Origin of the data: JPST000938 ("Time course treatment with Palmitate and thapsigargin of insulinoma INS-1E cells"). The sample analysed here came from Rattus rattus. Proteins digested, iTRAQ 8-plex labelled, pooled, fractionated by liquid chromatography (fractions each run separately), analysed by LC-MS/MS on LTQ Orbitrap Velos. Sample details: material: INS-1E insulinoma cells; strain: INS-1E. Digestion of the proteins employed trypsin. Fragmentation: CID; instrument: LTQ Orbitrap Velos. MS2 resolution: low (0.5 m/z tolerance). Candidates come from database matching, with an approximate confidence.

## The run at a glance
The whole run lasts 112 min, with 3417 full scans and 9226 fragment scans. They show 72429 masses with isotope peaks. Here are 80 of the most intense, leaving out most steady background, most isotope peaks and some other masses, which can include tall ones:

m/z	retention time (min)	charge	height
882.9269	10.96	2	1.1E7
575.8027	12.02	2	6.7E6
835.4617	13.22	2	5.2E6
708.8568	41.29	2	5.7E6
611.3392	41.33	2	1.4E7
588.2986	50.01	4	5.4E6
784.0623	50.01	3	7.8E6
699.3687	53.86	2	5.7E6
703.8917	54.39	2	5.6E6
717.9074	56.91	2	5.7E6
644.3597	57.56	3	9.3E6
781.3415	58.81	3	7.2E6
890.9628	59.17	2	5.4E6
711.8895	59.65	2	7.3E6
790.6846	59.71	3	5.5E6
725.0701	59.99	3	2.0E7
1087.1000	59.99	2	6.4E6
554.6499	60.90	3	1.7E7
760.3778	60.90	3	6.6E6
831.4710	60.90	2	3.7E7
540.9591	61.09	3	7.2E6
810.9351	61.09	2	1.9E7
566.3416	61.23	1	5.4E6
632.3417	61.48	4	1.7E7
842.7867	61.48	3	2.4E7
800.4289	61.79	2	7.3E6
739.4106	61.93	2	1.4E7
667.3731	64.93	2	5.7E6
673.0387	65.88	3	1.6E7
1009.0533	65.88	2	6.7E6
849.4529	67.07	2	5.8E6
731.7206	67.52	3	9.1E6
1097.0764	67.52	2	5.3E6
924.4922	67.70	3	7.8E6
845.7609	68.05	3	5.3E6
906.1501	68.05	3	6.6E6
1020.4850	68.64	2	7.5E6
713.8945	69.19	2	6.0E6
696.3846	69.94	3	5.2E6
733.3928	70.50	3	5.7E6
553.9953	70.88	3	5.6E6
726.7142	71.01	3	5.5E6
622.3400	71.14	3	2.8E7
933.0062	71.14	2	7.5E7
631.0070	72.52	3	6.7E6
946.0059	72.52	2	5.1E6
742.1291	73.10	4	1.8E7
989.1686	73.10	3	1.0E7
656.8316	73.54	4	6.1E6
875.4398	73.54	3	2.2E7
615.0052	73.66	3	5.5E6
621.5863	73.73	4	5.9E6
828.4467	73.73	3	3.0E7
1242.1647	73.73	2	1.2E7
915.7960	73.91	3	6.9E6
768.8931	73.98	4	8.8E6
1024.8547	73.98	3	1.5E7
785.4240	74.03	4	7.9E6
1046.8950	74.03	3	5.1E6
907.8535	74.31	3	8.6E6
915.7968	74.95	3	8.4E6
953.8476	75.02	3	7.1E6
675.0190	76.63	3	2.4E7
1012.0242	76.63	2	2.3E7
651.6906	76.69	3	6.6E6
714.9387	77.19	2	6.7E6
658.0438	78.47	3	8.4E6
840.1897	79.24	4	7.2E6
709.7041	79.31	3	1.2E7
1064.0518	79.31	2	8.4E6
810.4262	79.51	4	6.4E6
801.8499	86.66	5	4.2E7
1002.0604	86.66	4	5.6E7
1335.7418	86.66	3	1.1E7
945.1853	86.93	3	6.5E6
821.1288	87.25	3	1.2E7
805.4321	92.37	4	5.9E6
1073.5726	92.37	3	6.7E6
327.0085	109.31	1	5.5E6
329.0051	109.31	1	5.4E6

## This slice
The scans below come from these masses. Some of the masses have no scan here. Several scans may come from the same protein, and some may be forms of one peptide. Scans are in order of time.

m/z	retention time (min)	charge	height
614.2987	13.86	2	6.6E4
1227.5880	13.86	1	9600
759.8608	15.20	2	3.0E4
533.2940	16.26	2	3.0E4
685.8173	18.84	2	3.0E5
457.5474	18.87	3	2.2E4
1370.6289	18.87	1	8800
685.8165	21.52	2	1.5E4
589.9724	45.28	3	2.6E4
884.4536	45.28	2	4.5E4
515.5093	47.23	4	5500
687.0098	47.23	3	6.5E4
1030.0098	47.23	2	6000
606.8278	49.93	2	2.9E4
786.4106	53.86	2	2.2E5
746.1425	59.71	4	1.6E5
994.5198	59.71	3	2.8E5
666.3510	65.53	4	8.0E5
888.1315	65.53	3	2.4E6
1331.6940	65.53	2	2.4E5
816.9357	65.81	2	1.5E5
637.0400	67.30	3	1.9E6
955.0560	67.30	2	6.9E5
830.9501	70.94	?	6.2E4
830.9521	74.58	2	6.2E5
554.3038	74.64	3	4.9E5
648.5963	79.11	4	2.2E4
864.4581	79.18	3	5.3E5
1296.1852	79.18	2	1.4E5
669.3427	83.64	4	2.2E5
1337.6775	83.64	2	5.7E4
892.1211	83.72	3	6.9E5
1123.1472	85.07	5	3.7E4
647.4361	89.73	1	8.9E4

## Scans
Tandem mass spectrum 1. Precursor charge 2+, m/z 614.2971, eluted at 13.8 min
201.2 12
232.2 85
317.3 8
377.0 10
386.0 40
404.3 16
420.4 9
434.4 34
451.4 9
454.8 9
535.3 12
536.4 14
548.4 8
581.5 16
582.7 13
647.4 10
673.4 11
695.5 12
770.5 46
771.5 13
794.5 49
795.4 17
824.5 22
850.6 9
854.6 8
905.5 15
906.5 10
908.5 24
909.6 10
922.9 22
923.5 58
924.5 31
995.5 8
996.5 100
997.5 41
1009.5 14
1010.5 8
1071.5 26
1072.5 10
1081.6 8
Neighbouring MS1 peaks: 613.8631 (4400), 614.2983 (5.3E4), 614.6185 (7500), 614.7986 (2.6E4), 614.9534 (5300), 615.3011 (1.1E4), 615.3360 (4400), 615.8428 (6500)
Best candidate: [iTRAQ8plex]-EFNEGDGR (prob. 99%)
Protein: WD repeat domain 33 (Wdr33, A0ABK0M9S0, Rattus norvegicus)
Annotated peaks:
- y2+, 232.2
- y4+, 404.3
- y6+, 647.4
- y7+, 794.5
- b1+, 434.4
- b2+, 581.5
- b3+, 695.5
- b4+, 824.5
- b6+, 996.5
- y7+ iso1, 795.4
- b6+ iso1, 997.5

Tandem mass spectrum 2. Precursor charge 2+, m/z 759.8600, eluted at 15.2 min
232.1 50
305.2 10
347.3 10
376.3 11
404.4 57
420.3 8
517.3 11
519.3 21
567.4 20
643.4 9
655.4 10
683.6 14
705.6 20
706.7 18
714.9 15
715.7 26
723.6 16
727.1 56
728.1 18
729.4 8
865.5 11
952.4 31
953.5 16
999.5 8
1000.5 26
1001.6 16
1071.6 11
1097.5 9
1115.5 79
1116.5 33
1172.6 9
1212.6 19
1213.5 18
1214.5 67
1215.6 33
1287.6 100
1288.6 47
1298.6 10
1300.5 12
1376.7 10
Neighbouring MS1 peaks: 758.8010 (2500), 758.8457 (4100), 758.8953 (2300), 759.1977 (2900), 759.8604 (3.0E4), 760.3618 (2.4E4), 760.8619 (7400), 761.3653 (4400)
Best candidate: [iTRAQ8plex]-VYSC[Carbamidomethyl]GEATN[Deamidated]GR (prob. 99%)
Protein: E3 ubiquitin-protein ligase HERC2 (Herc2, A0A0G2JUC9, Rattus norvegicus)
Annotated peaks:
- y2+, 232.1
- y3+, 347.3
- y5+, 519.3
- y8+, 865.5
- y9+, 952.4
- y10+, 1115.5
- b1+, 404.4
- b2+, 567.4
- b6+, 1000.5
- b7+, 1071.6
- b8+, 1172.6
- b9+, 1287.6
- y10-H2O+, 1097.5
- a1+, 376.3
- y9+ iso1, 953.5
- b6+ iso1, 1001.6
- y10+ iso1, 1116.5
- b9+ iso1, 1288.6

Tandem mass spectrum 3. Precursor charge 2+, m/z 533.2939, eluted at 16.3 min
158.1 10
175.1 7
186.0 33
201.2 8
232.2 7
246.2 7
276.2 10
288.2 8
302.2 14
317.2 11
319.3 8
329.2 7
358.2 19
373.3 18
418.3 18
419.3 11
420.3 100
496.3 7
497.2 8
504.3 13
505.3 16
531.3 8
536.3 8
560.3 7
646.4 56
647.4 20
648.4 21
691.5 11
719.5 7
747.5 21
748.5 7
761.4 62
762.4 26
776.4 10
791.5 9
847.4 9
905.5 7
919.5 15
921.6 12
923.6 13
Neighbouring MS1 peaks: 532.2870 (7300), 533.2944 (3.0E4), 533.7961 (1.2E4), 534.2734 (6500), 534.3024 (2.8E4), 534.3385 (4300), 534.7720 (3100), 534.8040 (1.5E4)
Best candidate: [iTRAQ8plex]-DDIVSGR (prob. 99%)
Protein: Erythrocyte membrane protein band 4.1-like 3 (Epb41l3, A6KF70, Rattus norvegicus)
Annotated peaks:
- y1+, 175.1
- y2+, 232.2
- y3+, 319.3
- y4+, 418.3
- y5+, 531.3
- y6+, 646.4
- b1+, 420.3
- b3+, 648.4
- b4+, 747.5
- y1-NH3+, 158.1
- y3-NH3+, 302.2
- a4+, 719.5
- y6+ iso1, 647.4
- b4+ iso1, 748.5

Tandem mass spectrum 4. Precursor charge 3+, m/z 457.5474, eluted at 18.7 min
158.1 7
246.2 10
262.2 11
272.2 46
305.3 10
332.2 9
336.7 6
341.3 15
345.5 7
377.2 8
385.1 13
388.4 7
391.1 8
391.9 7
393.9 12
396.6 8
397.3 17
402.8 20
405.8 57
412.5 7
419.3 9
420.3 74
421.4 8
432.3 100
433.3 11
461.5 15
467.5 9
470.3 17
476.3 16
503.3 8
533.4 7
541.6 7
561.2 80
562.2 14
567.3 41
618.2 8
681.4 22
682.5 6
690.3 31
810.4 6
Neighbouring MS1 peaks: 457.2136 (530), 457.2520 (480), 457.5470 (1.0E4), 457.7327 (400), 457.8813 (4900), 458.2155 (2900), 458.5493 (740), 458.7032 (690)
Best candidate: [iTRAQ8plex]-DFNEEC[Carbamidomethyl]PR (prob. 99%)
Protein: Scaffold protein ILK (Ilk, Q99J82, Rattus norvegicus)
Annotated peaks:
- y2+, 272.2
- y3+, 432.3
- y4+, 561.2
- y5+, 690.3
- y6++, 402.8
- y7++, 476.3
- b1+, 420.3
- b2+, 567.3
- b3+, 681.4
- b3++, 341.3
- b4+, 810.4
- b4++, 405.8
- b5++, 470.3
- y1-NH3+, 158.1
- y5-H2O++, 336.7
- y6-H2O++, 393.9
- b1+ iso1, 421.4
- y3+ iso1, 433.3
- y4+ iso1, 562.2
- b3+ iso1, 682.5

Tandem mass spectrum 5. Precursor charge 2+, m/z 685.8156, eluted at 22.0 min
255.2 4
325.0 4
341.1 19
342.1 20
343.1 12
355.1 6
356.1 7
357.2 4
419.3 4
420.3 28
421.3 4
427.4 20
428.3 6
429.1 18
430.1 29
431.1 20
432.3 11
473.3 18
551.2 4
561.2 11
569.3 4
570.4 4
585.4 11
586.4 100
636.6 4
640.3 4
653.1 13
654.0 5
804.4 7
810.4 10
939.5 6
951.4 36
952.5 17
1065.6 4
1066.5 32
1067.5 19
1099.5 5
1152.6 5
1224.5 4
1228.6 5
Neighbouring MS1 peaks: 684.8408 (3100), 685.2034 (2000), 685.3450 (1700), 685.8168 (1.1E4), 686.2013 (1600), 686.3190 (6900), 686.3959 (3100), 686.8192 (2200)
The same neutral mass as scan 4, in a different charge state, but 3 min later. The peaks in common include that scan's b1+, b4+ and y4+.
Best candidate: [iTRAQ8plex]-DFNEEC[Carbamidomethyl]PR (prob. 99%)
Protein: Scaffold protein ILK (Ilk, Q99J82, Rattus norvegicus)
Annotated peaks:
- y4+, 561.2
- y6+, 804.4
- y7+, 951.4
- b1+, 420.3
- b4+, 810.4
- b5+, 939.5
- b6+, 1099.5
- y2-NH3+, 255.2
- b1+ iso1, 421.3
- y7+ iso1, 952.5

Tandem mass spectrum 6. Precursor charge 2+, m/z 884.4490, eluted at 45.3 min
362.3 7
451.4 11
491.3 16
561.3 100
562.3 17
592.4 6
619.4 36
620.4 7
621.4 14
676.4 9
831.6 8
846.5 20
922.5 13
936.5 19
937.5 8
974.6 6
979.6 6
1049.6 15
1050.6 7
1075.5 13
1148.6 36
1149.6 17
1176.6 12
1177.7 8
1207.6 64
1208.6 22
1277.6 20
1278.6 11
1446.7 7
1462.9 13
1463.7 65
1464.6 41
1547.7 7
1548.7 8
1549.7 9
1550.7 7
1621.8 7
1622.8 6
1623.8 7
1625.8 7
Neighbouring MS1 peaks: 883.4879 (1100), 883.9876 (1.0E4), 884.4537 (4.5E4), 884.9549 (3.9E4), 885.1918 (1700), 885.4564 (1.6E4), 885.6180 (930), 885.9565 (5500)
Best candidate: [iTRAQ8plex]-GETTTQGLDGLSER (prob. 90%)
Protein: Fructose-bisphosphate aldolase A (Aldoa, P05065, Rattus norvegicus)
Annotated peaks:
- y5+, 561.3
- y6+, 676.4
- y8+, 846.5
- y9+, 974.6
- y10+, 1075.5
- y11+, 1176.6
- y12+, 1277.6
- b1+, 362.3
- b2+, 491.3
- b3+, 592.4
- b6+, 922.5
- b7+, 979.6
- b9+, 1207.6
- b12-H2O+, 1446.7
- y5+ iso1, 562.3
- y11+ iso1, 1177.7
- b9+ iso1, 1208.6
- y12+ iso1, 1278.6

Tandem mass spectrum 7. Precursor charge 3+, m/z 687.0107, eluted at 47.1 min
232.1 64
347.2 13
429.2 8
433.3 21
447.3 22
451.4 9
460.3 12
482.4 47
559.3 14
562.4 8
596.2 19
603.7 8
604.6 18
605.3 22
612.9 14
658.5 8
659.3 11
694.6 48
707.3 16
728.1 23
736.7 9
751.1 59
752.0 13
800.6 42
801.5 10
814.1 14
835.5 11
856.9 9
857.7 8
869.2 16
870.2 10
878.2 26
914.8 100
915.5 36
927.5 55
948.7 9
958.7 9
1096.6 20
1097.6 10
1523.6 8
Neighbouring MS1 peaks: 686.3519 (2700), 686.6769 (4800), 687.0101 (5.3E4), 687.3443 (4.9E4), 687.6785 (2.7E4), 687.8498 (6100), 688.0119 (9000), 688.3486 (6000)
Best candidate: [iTRAQ8plex]-QGDRSDC[Carbamidomethyl]TYIVLN[Deamidated]GR (prob. 99%)
Protein: Patatin-like phospholipase domain containing 6 (Pnpla6, M0R715, Rattus norvegicus)
Annotated peaks:
- y2+, 232.1
- y3+, 347.2
- y4+, 460.3
- y5+, 559.3
- y7+, 835.5
- y9+, 1096.6
- y12++, 728.1
- y14++, 814.1
- b1+, 433.3
- b3+, 605.3
- b6++, 482.4
- b7++, 562.4
- b8++, 612.9
- b9++, 694.6
- b10++, 751.1
- b11++, 800.6
- b12++, 856.9
- b13++, 914.8
- b8-H2O++, 603.7
- y9+ iso1, 1097.6

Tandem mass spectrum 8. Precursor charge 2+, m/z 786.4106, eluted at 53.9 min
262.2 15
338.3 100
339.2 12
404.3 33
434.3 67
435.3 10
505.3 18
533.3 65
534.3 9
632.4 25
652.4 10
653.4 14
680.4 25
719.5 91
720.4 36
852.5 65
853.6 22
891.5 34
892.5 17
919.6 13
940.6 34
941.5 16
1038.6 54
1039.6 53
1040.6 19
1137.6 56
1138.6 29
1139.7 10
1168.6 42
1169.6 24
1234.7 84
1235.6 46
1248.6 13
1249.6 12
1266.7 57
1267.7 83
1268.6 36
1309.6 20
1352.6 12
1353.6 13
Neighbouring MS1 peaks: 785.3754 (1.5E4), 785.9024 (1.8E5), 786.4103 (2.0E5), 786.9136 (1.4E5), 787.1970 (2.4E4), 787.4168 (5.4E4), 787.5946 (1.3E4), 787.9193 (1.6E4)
Best candidate: [iTRAQ8plex]-VEVGTEVTDYR (prob. 99%)
Protein: Acetyl-CoA carboxylase 1 (Acaca, P11497, Rattus norvegicus)
Annotated peaks:
- y2+, 338.3
- y5+, 653.4
- y8+, 940.6
- y9+, 1039.6
- y10+, 1168.6
- b1+, 404.3
- b2+, 533.3
- b3+, 632.4
- b6+, 919.6
- b9+, 1234.7
- a2+, 505.3
- b2+ iso1, 534.3
- y8+ iso1, 941.5
- y9+ iso1, 1040.6
- y10+ iso1, 1169.6
- b9+ iso1, 1235.6

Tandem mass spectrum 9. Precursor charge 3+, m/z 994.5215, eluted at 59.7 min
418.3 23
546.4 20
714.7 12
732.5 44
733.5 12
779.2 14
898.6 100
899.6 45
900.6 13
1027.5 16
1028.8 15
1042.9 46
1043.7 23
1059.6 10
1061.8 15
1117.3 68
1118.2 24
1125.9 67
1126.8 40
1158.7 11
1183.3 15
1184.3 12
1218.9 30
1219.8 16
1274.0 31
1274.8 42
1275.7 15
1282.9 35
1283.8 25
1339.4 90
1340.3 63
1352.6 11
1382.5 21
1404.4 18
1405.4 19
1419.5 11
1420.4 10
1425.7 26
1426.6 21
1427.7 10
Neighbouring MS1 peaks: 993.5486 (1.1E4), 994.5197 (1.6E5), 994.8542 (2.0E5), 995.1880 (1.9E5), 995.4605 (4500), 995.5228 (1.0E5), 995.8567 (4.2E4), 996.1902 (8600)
Best candidate: [iTRAQ8plex]-LQADQGAAVLREPATEEPPVVSEDR (prob. 99%)
Protein: Phosphatidylinositol 4-kinase type 2-beta (Pi4k2b, Q5XIL2, Rattus norvegicus)
Annotated peaks:
- y8+, 898.6
- y9+, 1027.5
- y13+, 1425.7
- y20++, 1061.8
- y21++, 1125.9
- y22++, 1183.3
- y23++, 1218.9
- y24++, 1282.9
- b1+, 418.3
- b2+, 546.4
- b4+, 732.5
- b8+, 1059.6
- b9+, 1158.7
- b11++, 714.7
- b12++, 779.2
- b17++, 1042.9
- b24++, 1404.4
- b4+ iso1, 733.5
- y8+ iso1, 899.6
- y13+ iso1, 1426.6

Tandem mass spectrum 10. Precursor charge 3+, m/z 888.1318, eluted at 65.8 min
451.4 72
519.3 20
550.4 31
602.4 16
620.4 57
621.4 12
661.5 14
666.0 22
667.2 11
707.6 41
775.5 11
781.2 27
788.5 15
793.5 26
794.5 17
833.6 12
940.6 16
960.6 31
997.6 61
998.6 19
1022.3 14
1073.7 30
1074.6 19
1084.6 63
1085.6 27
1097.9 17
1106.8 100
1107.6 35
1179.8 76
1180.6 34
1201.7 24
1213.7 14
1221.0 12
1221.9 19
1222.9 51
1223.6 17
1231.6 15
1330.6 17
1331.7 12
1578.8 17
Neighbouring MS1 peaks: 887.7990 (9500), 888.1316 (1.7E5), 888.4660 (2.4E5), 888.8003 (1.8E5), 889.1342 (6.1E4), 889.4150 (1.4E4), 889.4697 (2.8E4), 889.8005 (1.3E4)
Best candidate: [iTRAQ8plex]-TLTPAGDLQETFSGM[Oxidation]DQVK[iTRAQ8plex] (prob. 99%)
Protein: Presequence protease, mitochondrial (Pitrm1, A0A0G2K6D5, Rattus norvegicus)
Annotated peaks:
- y1+, 451.4
- y2+, 550.4
- y4+, 793.5
- y5+, 940.6
- y6+, 997.6
- y7+, 1084.6
- y8+, 1231.6
- y16++, 1022.3
- b2+, 519.3
- b3+, 620.4
- b5+, 788.5
- b7+, 960.6
- b8+, 1073.7
- b9+, 1201.7
- b10+, 1330.6
- b10++, 666.0
- b12+, 1578.8
- b13++, 833.6
- b18++, 1106.8
- y3-NH3+, 661.5
- y4-H2O+, 775.5
- y8-H2O+, 1213.7
- b3-H2O+, 602.4
- b11-H2O++, 707.6
- b12-H2O++, 781.2
- b3+ iso1, 621.4
- y4+ iso1, 794.5
- y6+ iso1, 998.6
- b8+ iso1, 1074.6
- y7+ iso1, 1085.6
- b10+ iso1, 1331.7

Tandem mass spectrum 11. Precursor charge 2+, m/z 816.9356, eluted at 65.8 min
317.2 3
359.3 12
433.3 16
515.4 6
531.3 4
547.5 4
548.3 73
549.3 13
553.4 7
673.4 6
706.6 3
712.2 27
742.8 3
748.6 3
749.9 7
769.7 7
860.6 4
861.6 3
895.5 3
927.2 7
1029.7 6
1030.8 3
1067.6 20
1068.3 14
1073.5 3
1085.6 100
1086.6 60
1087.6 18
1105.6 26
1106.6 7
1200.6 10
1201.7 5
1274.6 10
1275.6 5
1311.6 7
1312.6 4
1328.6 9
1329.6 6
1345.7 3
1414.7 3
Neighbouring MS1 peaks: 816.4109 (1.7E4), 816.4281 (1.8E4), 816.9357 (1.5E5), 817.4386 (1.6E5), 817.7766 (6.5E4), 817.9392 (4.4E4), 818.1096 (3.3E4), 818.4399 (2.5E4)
Best candidate: [iTRAQ8plex]-QDPQC[Carbamidomethyl]LLDLAR (prob. 90%)
Protein: non-specific serine/threonine protein kinase (Tp53rka, A6JXF6, Rattus norvegicus)
Annotated peaks:
- y3+, 359.3
- y7+, 860.6
- y9+, 1085.6
- y10+, 1200.6
- b1+, 433.3
- b2+, 548.3
- b8+, 1274.6
- y9-H2O+, 1067.6
- b2-NH3+, 531.3
- b2+ iso1, 549.3
- y9+ iso1, 1086.6
- y10+ iso1, 1201.7
- b8+ iso1, 1275.6

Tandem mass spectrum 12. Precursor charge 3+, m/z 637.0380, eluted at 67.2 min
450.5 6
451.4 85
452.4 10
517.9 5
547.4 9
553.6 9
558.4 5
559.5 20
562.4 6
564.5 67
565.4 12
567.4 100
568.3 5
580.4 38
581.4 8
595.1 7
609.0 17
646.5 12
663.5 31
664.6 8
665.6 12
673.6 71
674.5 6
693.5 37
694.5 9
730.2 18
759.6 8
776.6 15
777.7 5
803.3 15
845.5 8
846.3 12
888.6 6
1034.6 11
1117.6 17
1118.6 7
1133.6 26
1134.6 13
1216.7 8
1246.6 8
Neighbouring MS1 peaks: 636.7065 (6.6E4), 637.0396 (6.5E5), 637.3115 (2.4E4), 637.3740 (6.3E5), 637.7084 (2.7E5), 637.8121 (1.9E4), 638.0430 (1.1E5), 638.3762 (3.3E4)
Best candidate: [iTRAQ8plex]-EIVLENDVLEK[iTRAQ8plex] (prob. 99%)
Protein: E3 ubiquitin-protein ligase listerin (Ltn1, F1M9Q3, Rattus norvegicus)
Annotated peaks:
- y1+, 451.4
- y2+, 580.4
- y3+, 693.5
- b2+, 547.4
- b3+, 646.5
- b4+, 759.6
- b5+, 888.6
- b7+, 1117.6
- b7++, 559.5
- b8+, 1216.7
- b8++, 609.0
- b9++, 665.6
- b10++, 730.2
- y2-H2O+, 562.4
- y1+ iso1, 452.4
- y2+ iso1, 581.4
- y3+ iso1, 694.5
- b7+ iso1, 1118.6

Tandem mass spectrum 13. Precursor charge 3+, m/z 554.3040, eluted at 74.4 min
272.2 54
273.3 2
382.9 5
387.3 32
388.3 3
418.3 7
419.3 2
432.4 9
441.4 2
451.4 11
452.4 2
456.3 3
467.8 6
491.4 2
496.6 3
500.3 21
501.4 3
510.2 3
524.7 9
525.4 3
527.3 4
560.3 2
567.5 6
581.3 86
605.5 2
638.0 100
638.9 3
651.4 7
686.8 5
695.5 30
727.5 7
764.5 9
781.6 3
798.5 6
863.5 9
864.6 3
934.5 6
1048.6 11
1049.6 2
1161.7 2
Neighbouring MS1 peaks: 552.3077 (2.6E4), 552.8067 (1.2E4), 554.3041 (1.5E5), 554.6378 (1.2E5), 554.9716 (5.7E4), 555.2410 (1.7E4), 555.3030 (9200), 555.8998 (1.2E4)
Best candidate: [iTRAQ8plex]-DAC[Carbamidomethyl]LVANILDPR (prob. 99%)
Protein: Vacuolar protein sorting-associated protein 53 homolog (Vps53, A6HGU5, Rattus norvegicus)
Annotated peaks:
- y2+, 272.2
- y3+, 387.3
- y4+, 500.3
- y6+, 727.5
- y7+, 798.5
- b2+, 491.4
- b3+, 651.4
- b4+, 764.5
- b5+, 863.5
- b5++, 432.4
- b6+, 934.5
- b6++, 467.8
- b7+, 1048.6
- b7++, 524.7
- b8+, 1161.7
- b8++, 581.3
- b9++, 638.0
- b10++, 695.5
- y3+ iso1, 388.3
- y4+ iso1, 501.4
- b5+ iso1, 864.6
- b7+ iso1, 1049.6

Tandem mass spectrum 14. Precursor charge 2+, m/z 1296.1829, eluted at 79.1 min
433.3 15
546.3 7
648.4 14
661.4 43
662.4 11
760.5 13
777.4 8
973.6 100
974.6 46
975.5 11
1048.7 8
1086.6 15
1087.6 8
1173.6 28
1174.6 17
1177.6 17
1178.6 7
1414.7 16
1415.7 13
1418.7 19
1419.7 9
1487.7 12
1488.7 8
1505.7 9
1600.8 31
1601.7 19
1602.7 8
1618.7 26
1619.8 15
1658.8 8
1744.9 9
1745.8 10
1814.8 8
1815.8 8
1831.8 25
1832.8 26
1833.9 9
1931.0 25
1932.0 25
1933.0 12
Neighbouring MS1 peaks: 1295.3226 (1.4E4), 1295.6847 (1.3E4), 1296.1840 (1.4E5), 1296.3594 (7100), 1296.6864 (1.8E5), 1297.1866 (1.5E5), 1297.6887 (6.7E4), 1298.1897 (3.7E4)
Best candidate: [iTRAQ8plex]-QLDVSSNELQSLPVELC[Carbamidomethyl]SLR (prob. 99%)
Protein: Leucine rich repeats and calponin homology domain containing 4 (Sap25, A0A8I6AJ79, Rattus norvegicus)
Annotated peaks:
- y5+, 648.4
- y6+, 777.4
- y8+, 973.6
- y9+, 1086.6
- y10+, 1173.6
- y12+, 1414.7
- y15+, 1744.9
- y16+, 1831.8
- y17+, 1931.0
- b1+, 433.3
- b2+, 546.3
- b3+, 661.4
- b4+, 760.5
- b7+, 1048.7
- b8+, 1177.6
- b10+, 1418.7
- b11+, 1505.7
- b12+, 1618.7
- b11-H2O+, 1487.7
- b12-H2O+, 1600.8
- y16-NH3+ or b14+, 1814.8
- b3+ iso1, 662.4
- y8+ iso1, 974.6
- y9+ iso1, 1087.6
- y10+ iso1, 1174.6
- b8+ iso1, 1178.6
- y12+ iso1, 1415.7
- b10+ iso1, 1419.7
- b11-H2O+ iso1, 1488.7
- b12-H2O+ iso1, 1601.7
- b12+ iso1, 1619.8
- y15+ iso1, 1745.8
- y16+ iso1, 1832.8
- y17+ iso1, 1932.0

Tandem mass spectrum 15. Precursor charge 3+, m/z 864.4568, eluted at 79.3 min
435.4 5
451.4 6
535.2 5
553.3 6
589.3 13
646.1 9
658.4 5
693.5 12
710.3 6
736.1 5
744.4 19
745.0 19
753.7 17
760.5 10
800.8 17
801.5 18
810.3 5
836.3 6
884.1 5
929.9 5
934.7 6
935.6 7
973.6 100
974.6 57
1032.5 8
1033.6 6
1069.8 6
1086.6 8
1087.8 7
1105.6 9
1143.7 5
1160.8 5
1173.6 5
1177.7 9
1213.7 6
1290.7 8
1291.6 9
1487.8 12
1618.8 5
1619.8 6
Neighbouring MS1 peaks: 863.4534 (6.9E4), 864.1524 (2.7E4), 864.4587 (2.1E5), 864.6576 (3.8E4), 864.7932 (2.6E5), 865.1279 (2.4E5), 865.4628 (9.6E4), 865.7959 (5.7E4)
Same neutral mass as scan 14, in a different charge state and at about the same time. Recurring here: that scan's b4+, b8+, b12+, y8+, y9+ and y10+.
Best candidate: [iTRAQ8plex]-QLDVSSNELQSLPVELC[Carbamidomethyl]SLR (prob. 90%)
Protein: Leucine rich repeats and calponin homology domain containing 4 (Sap25, A0A8I6AJ79, Rattus norvegicus)
Annotated peaks:
- y4+, 535.2
- y8+, 973.6
- y9+, 1086.6
- y10+, 1173.6
- b4+, 760.5
- b6+, 934.7
- b8+, 1177.7
- b8++, 589.3
- b9+, 1290.7
- b9++, 646.1
- b11++, 753.7
- b12+, 1618.8
- b8-NH3+, 1160.8
- b11-H2O+, 1487.8
- b11-H2O++, 744.4
- b18-H2O++, 1143.7
- y8+ iso1, 974.6
- y9+ iso1, 1087.8
- b12+ iso1, 1619.8

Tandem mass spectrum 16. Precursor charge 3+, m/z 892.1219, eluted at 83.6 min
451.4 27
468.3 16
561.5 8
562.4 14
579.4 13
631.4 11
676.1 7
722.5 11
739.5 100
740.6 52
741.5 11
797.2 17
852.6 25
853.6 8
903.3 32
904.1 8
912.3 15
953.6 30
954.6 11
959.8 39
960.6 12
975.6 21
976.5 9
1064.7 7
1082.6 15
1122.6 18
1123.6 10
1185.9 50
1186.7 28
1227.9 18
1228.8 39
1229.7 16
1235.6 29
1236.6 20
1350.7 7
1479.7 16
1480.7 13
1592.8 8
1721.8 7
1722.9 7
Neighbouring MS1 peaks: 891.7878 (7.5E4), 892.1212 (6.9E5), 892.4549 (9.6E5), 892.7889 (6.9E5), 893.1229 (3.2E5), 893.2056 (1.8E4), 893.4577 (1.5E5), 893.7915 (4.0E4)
Best candidate: [iTRAQ8plex]-YYGGTEFIDELETLC[Carbamidomethyl]QK[iTRAQ8plex] (prob. 99%)
Protein: Serine hydroxymethyltransferase (Shmt1, Q6TXG7, Rattus norvegicus)
Annotated peaks:
- y1+, 451.4
- y2+, 579.4
- y3+, 739.5
- y4+, 852.6
- y5+, 953.6
- y6+, 1082.6
- b1+, 468.3
- b2+, 631.4
- b6+, 975.6
- b7+, 1122.6
- b8+, 1235.6
- b9+, 1350.7
- b9++, 676.1
- b10+, 1479.7
- b11+, 1592.8
- b11++, 797.2
- b12+, 1721.8
- b13++, 912.3
- y2-H2O+, 561.5
- y2-NH3+, 562.4
- y3-NH3+, 722.5
- y6-H2O+, 1064.7
- b13-H2O++, 903.3
- b14-H2O++, 959.8
- y4+ iso1, 853.6
- y5+ iso1, 954.6
- b6+ iso1, 976.5
- b7+ iso1, 1123.6
- b8+ iso1, 1236.6
- b10+ iso1, 1480.7
- b12+ iso1, 1722.9

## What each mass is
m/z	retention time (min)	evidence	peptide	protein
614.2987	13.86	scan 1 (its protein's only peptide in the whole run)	[iTRAQ8plex]-EFNEGDGR	Wdr33 (rests on one peptide)
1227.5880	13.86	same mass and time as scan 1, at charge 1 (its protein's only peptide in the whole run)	[iTRAQ8plex]-EFNEGDGR	Wdr33 (rests on one peptide)
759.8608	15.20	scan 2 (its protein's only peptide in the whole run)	[iTRAQ8plex]-VYSC[Carbamidomethyl]GEATN[Deamidated]GR	Herc2 (rests on one peptide)
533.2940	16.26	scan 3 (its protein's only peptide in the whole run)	[iTRAQ8plex]-DDIVSGR	Epb41l3 (rests on one peptide)
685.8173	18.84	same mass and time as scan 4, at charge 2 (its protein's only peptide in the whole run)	[iTRAQ8plex]-DFNEEC[Carbamidomethyl]PR	Ilk (rests on one peptide)
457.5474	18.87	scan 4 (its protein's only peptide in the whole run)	[iTRAQ8plex]-DFNEEC[Carbamidomethyl]PR	Ilk (rests on one peptide)
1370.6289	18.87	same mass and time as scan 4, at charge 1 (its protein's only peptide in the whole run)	[iTRAQ8plex]-DFNEEC[Carbamidomethyl]PR	Ilk (rests on one peptide)
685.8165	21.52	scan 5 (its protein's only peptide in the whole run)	[iTRAQ8plex]-DFNEEC[Carbamidomethyl]PR	Ilk (rests on one peptide)
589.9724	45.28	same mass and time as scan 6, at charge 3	[iTRAQ8plex]-GETTTQGLDGLSER	Aldoa
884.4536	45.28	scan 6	[iTRAQ8plex]-GETTTQGLDGLSER	Aldoa
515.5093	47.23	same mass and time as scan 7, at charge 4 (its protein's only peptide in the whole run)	[iTRAQ8plex]-QGDRSDC[Carbamidomethyl]TYIVLN[Deamidated]GR	Pnpla6 (rests on one peptide)
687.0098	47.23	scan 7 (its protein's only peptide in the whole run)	[iTRAQ8plex]-QGDRSDC[Carbamidomethyl]TYIVLN[Deamidated]GR	Pnpla6 (rests on one peptide)
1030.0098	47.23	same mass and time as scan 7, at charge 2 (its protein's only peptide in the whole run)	[iTRAQ8plex]-QGDRSDC[Carbamidomethyl]TYIVLN[Deamidated]GR	Pnpla6 (rests on one peptide)
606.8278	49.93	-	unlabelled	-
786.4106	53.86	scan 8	[iTRAQ8plex]-VEVGTEVTDYR	Acaca
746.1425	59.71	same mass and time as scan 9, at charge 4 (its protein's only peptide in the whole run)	[iTRAQ8plex]-LQADQGAAVLREPATEEPPVVSEDR	Pi4k2b (rests on one peptide)
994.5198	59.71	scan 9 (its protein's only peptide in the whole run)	[iTRAQ8plex]-LQADQGAAVLREPATEEPPVVSEDR	Pi4k2b (rests on one peptide)
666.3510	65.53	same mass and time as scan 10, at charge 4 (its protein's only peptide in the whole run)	[iTRAQ8plex]-TLTPAGDLQETFSGM[Oxidation]DQVK[iTRAQ8plex]	Pitrm1 (rests on one peptide)
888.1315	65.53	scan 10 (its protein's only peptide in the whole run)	[iTRAQ8plex]-TLTPAGDLQETFSGM[Oxidation]DQVK[iTRAQ8plex]	Pitrm1 (rests on one peptide)
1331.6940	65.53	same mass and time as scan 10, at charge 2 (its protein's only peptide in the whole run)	[iTRAQ8plex]-TLTPAGDLQETFSGM[Oxidation]DQVK[iTRAQ8plex]	Pitrm1 (rests on one peptide)
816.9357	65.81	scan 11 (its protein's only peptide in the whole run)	[iTRAQ8plex]-QDPQC[Carbamidomethyl]LLDLAR	Tp53rka (rests on one peptide)
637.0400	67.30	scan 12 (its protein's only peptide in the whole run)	[iTRAQ8plex]-EIVLENDVLEK[iTRAQ8plex]	Ltn1 (rests on one peptide)
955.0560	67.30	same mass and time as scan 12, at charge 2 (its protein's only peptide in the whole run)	[iTRAQ8plex]-EIVLENDVLEK[iTRAQ8plex]	Ltn1 (rests on one peptide)
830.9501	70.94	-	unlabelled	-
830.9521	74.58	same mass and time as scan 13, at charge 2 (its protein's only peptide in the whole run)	[iTRAQ8plex]-DAC[Carbamidomethyl]LVANILDPR	Vps53 (rests on one peptide)
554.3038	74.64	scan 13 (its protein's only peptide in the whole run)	[iTRAQ8plex]-DAC[Carbamidomethyl]LVANILDPR	Vps53 (rests on one peptide)
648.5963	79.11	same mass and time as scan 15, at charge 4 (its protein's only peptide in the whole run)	[iTRAQ8plex]-QLDVSSNELQSLPVELC[Carbamidomethyl]SLR	Sap25 (rests on one peptide)
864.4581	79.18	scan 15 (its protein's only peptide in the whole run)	[iTRAQ8plex]-QLDVSSNELQSLPVELC[Carbamidomethyl]SLR	Sap25 (rests on one peptide)
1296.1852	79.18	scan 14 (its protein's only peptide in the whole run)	[iTRAQ8plex]-QLDVSSNELQSLPVELC[Carbamidomethyl]SLR	Sap25 (rests on one peptide)
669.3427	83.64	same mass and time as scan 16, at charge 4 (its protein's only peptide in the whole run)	[iTRAQ8plex]-YYGGTEFIDELETLC[Carbamidomethyl]QK[iTRAQ8plex]	Shmt1 (rests on one peptide)
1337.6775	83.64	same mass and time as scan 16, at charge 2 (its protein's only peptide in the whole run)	[iTRAQ8plex]-YYGGTEFIDELETLC[Carbamidomethyl]QK[iTRAQ8plex]	Shmt1 (rests on one peptide)
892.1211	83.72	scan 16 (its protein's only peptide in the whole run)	[iTRAQ8plex]-YYGGTEFIDELETLC[Carbamidomethyl]QK[iTRAQ8plex]	Shmt1 (rests on one peptide)
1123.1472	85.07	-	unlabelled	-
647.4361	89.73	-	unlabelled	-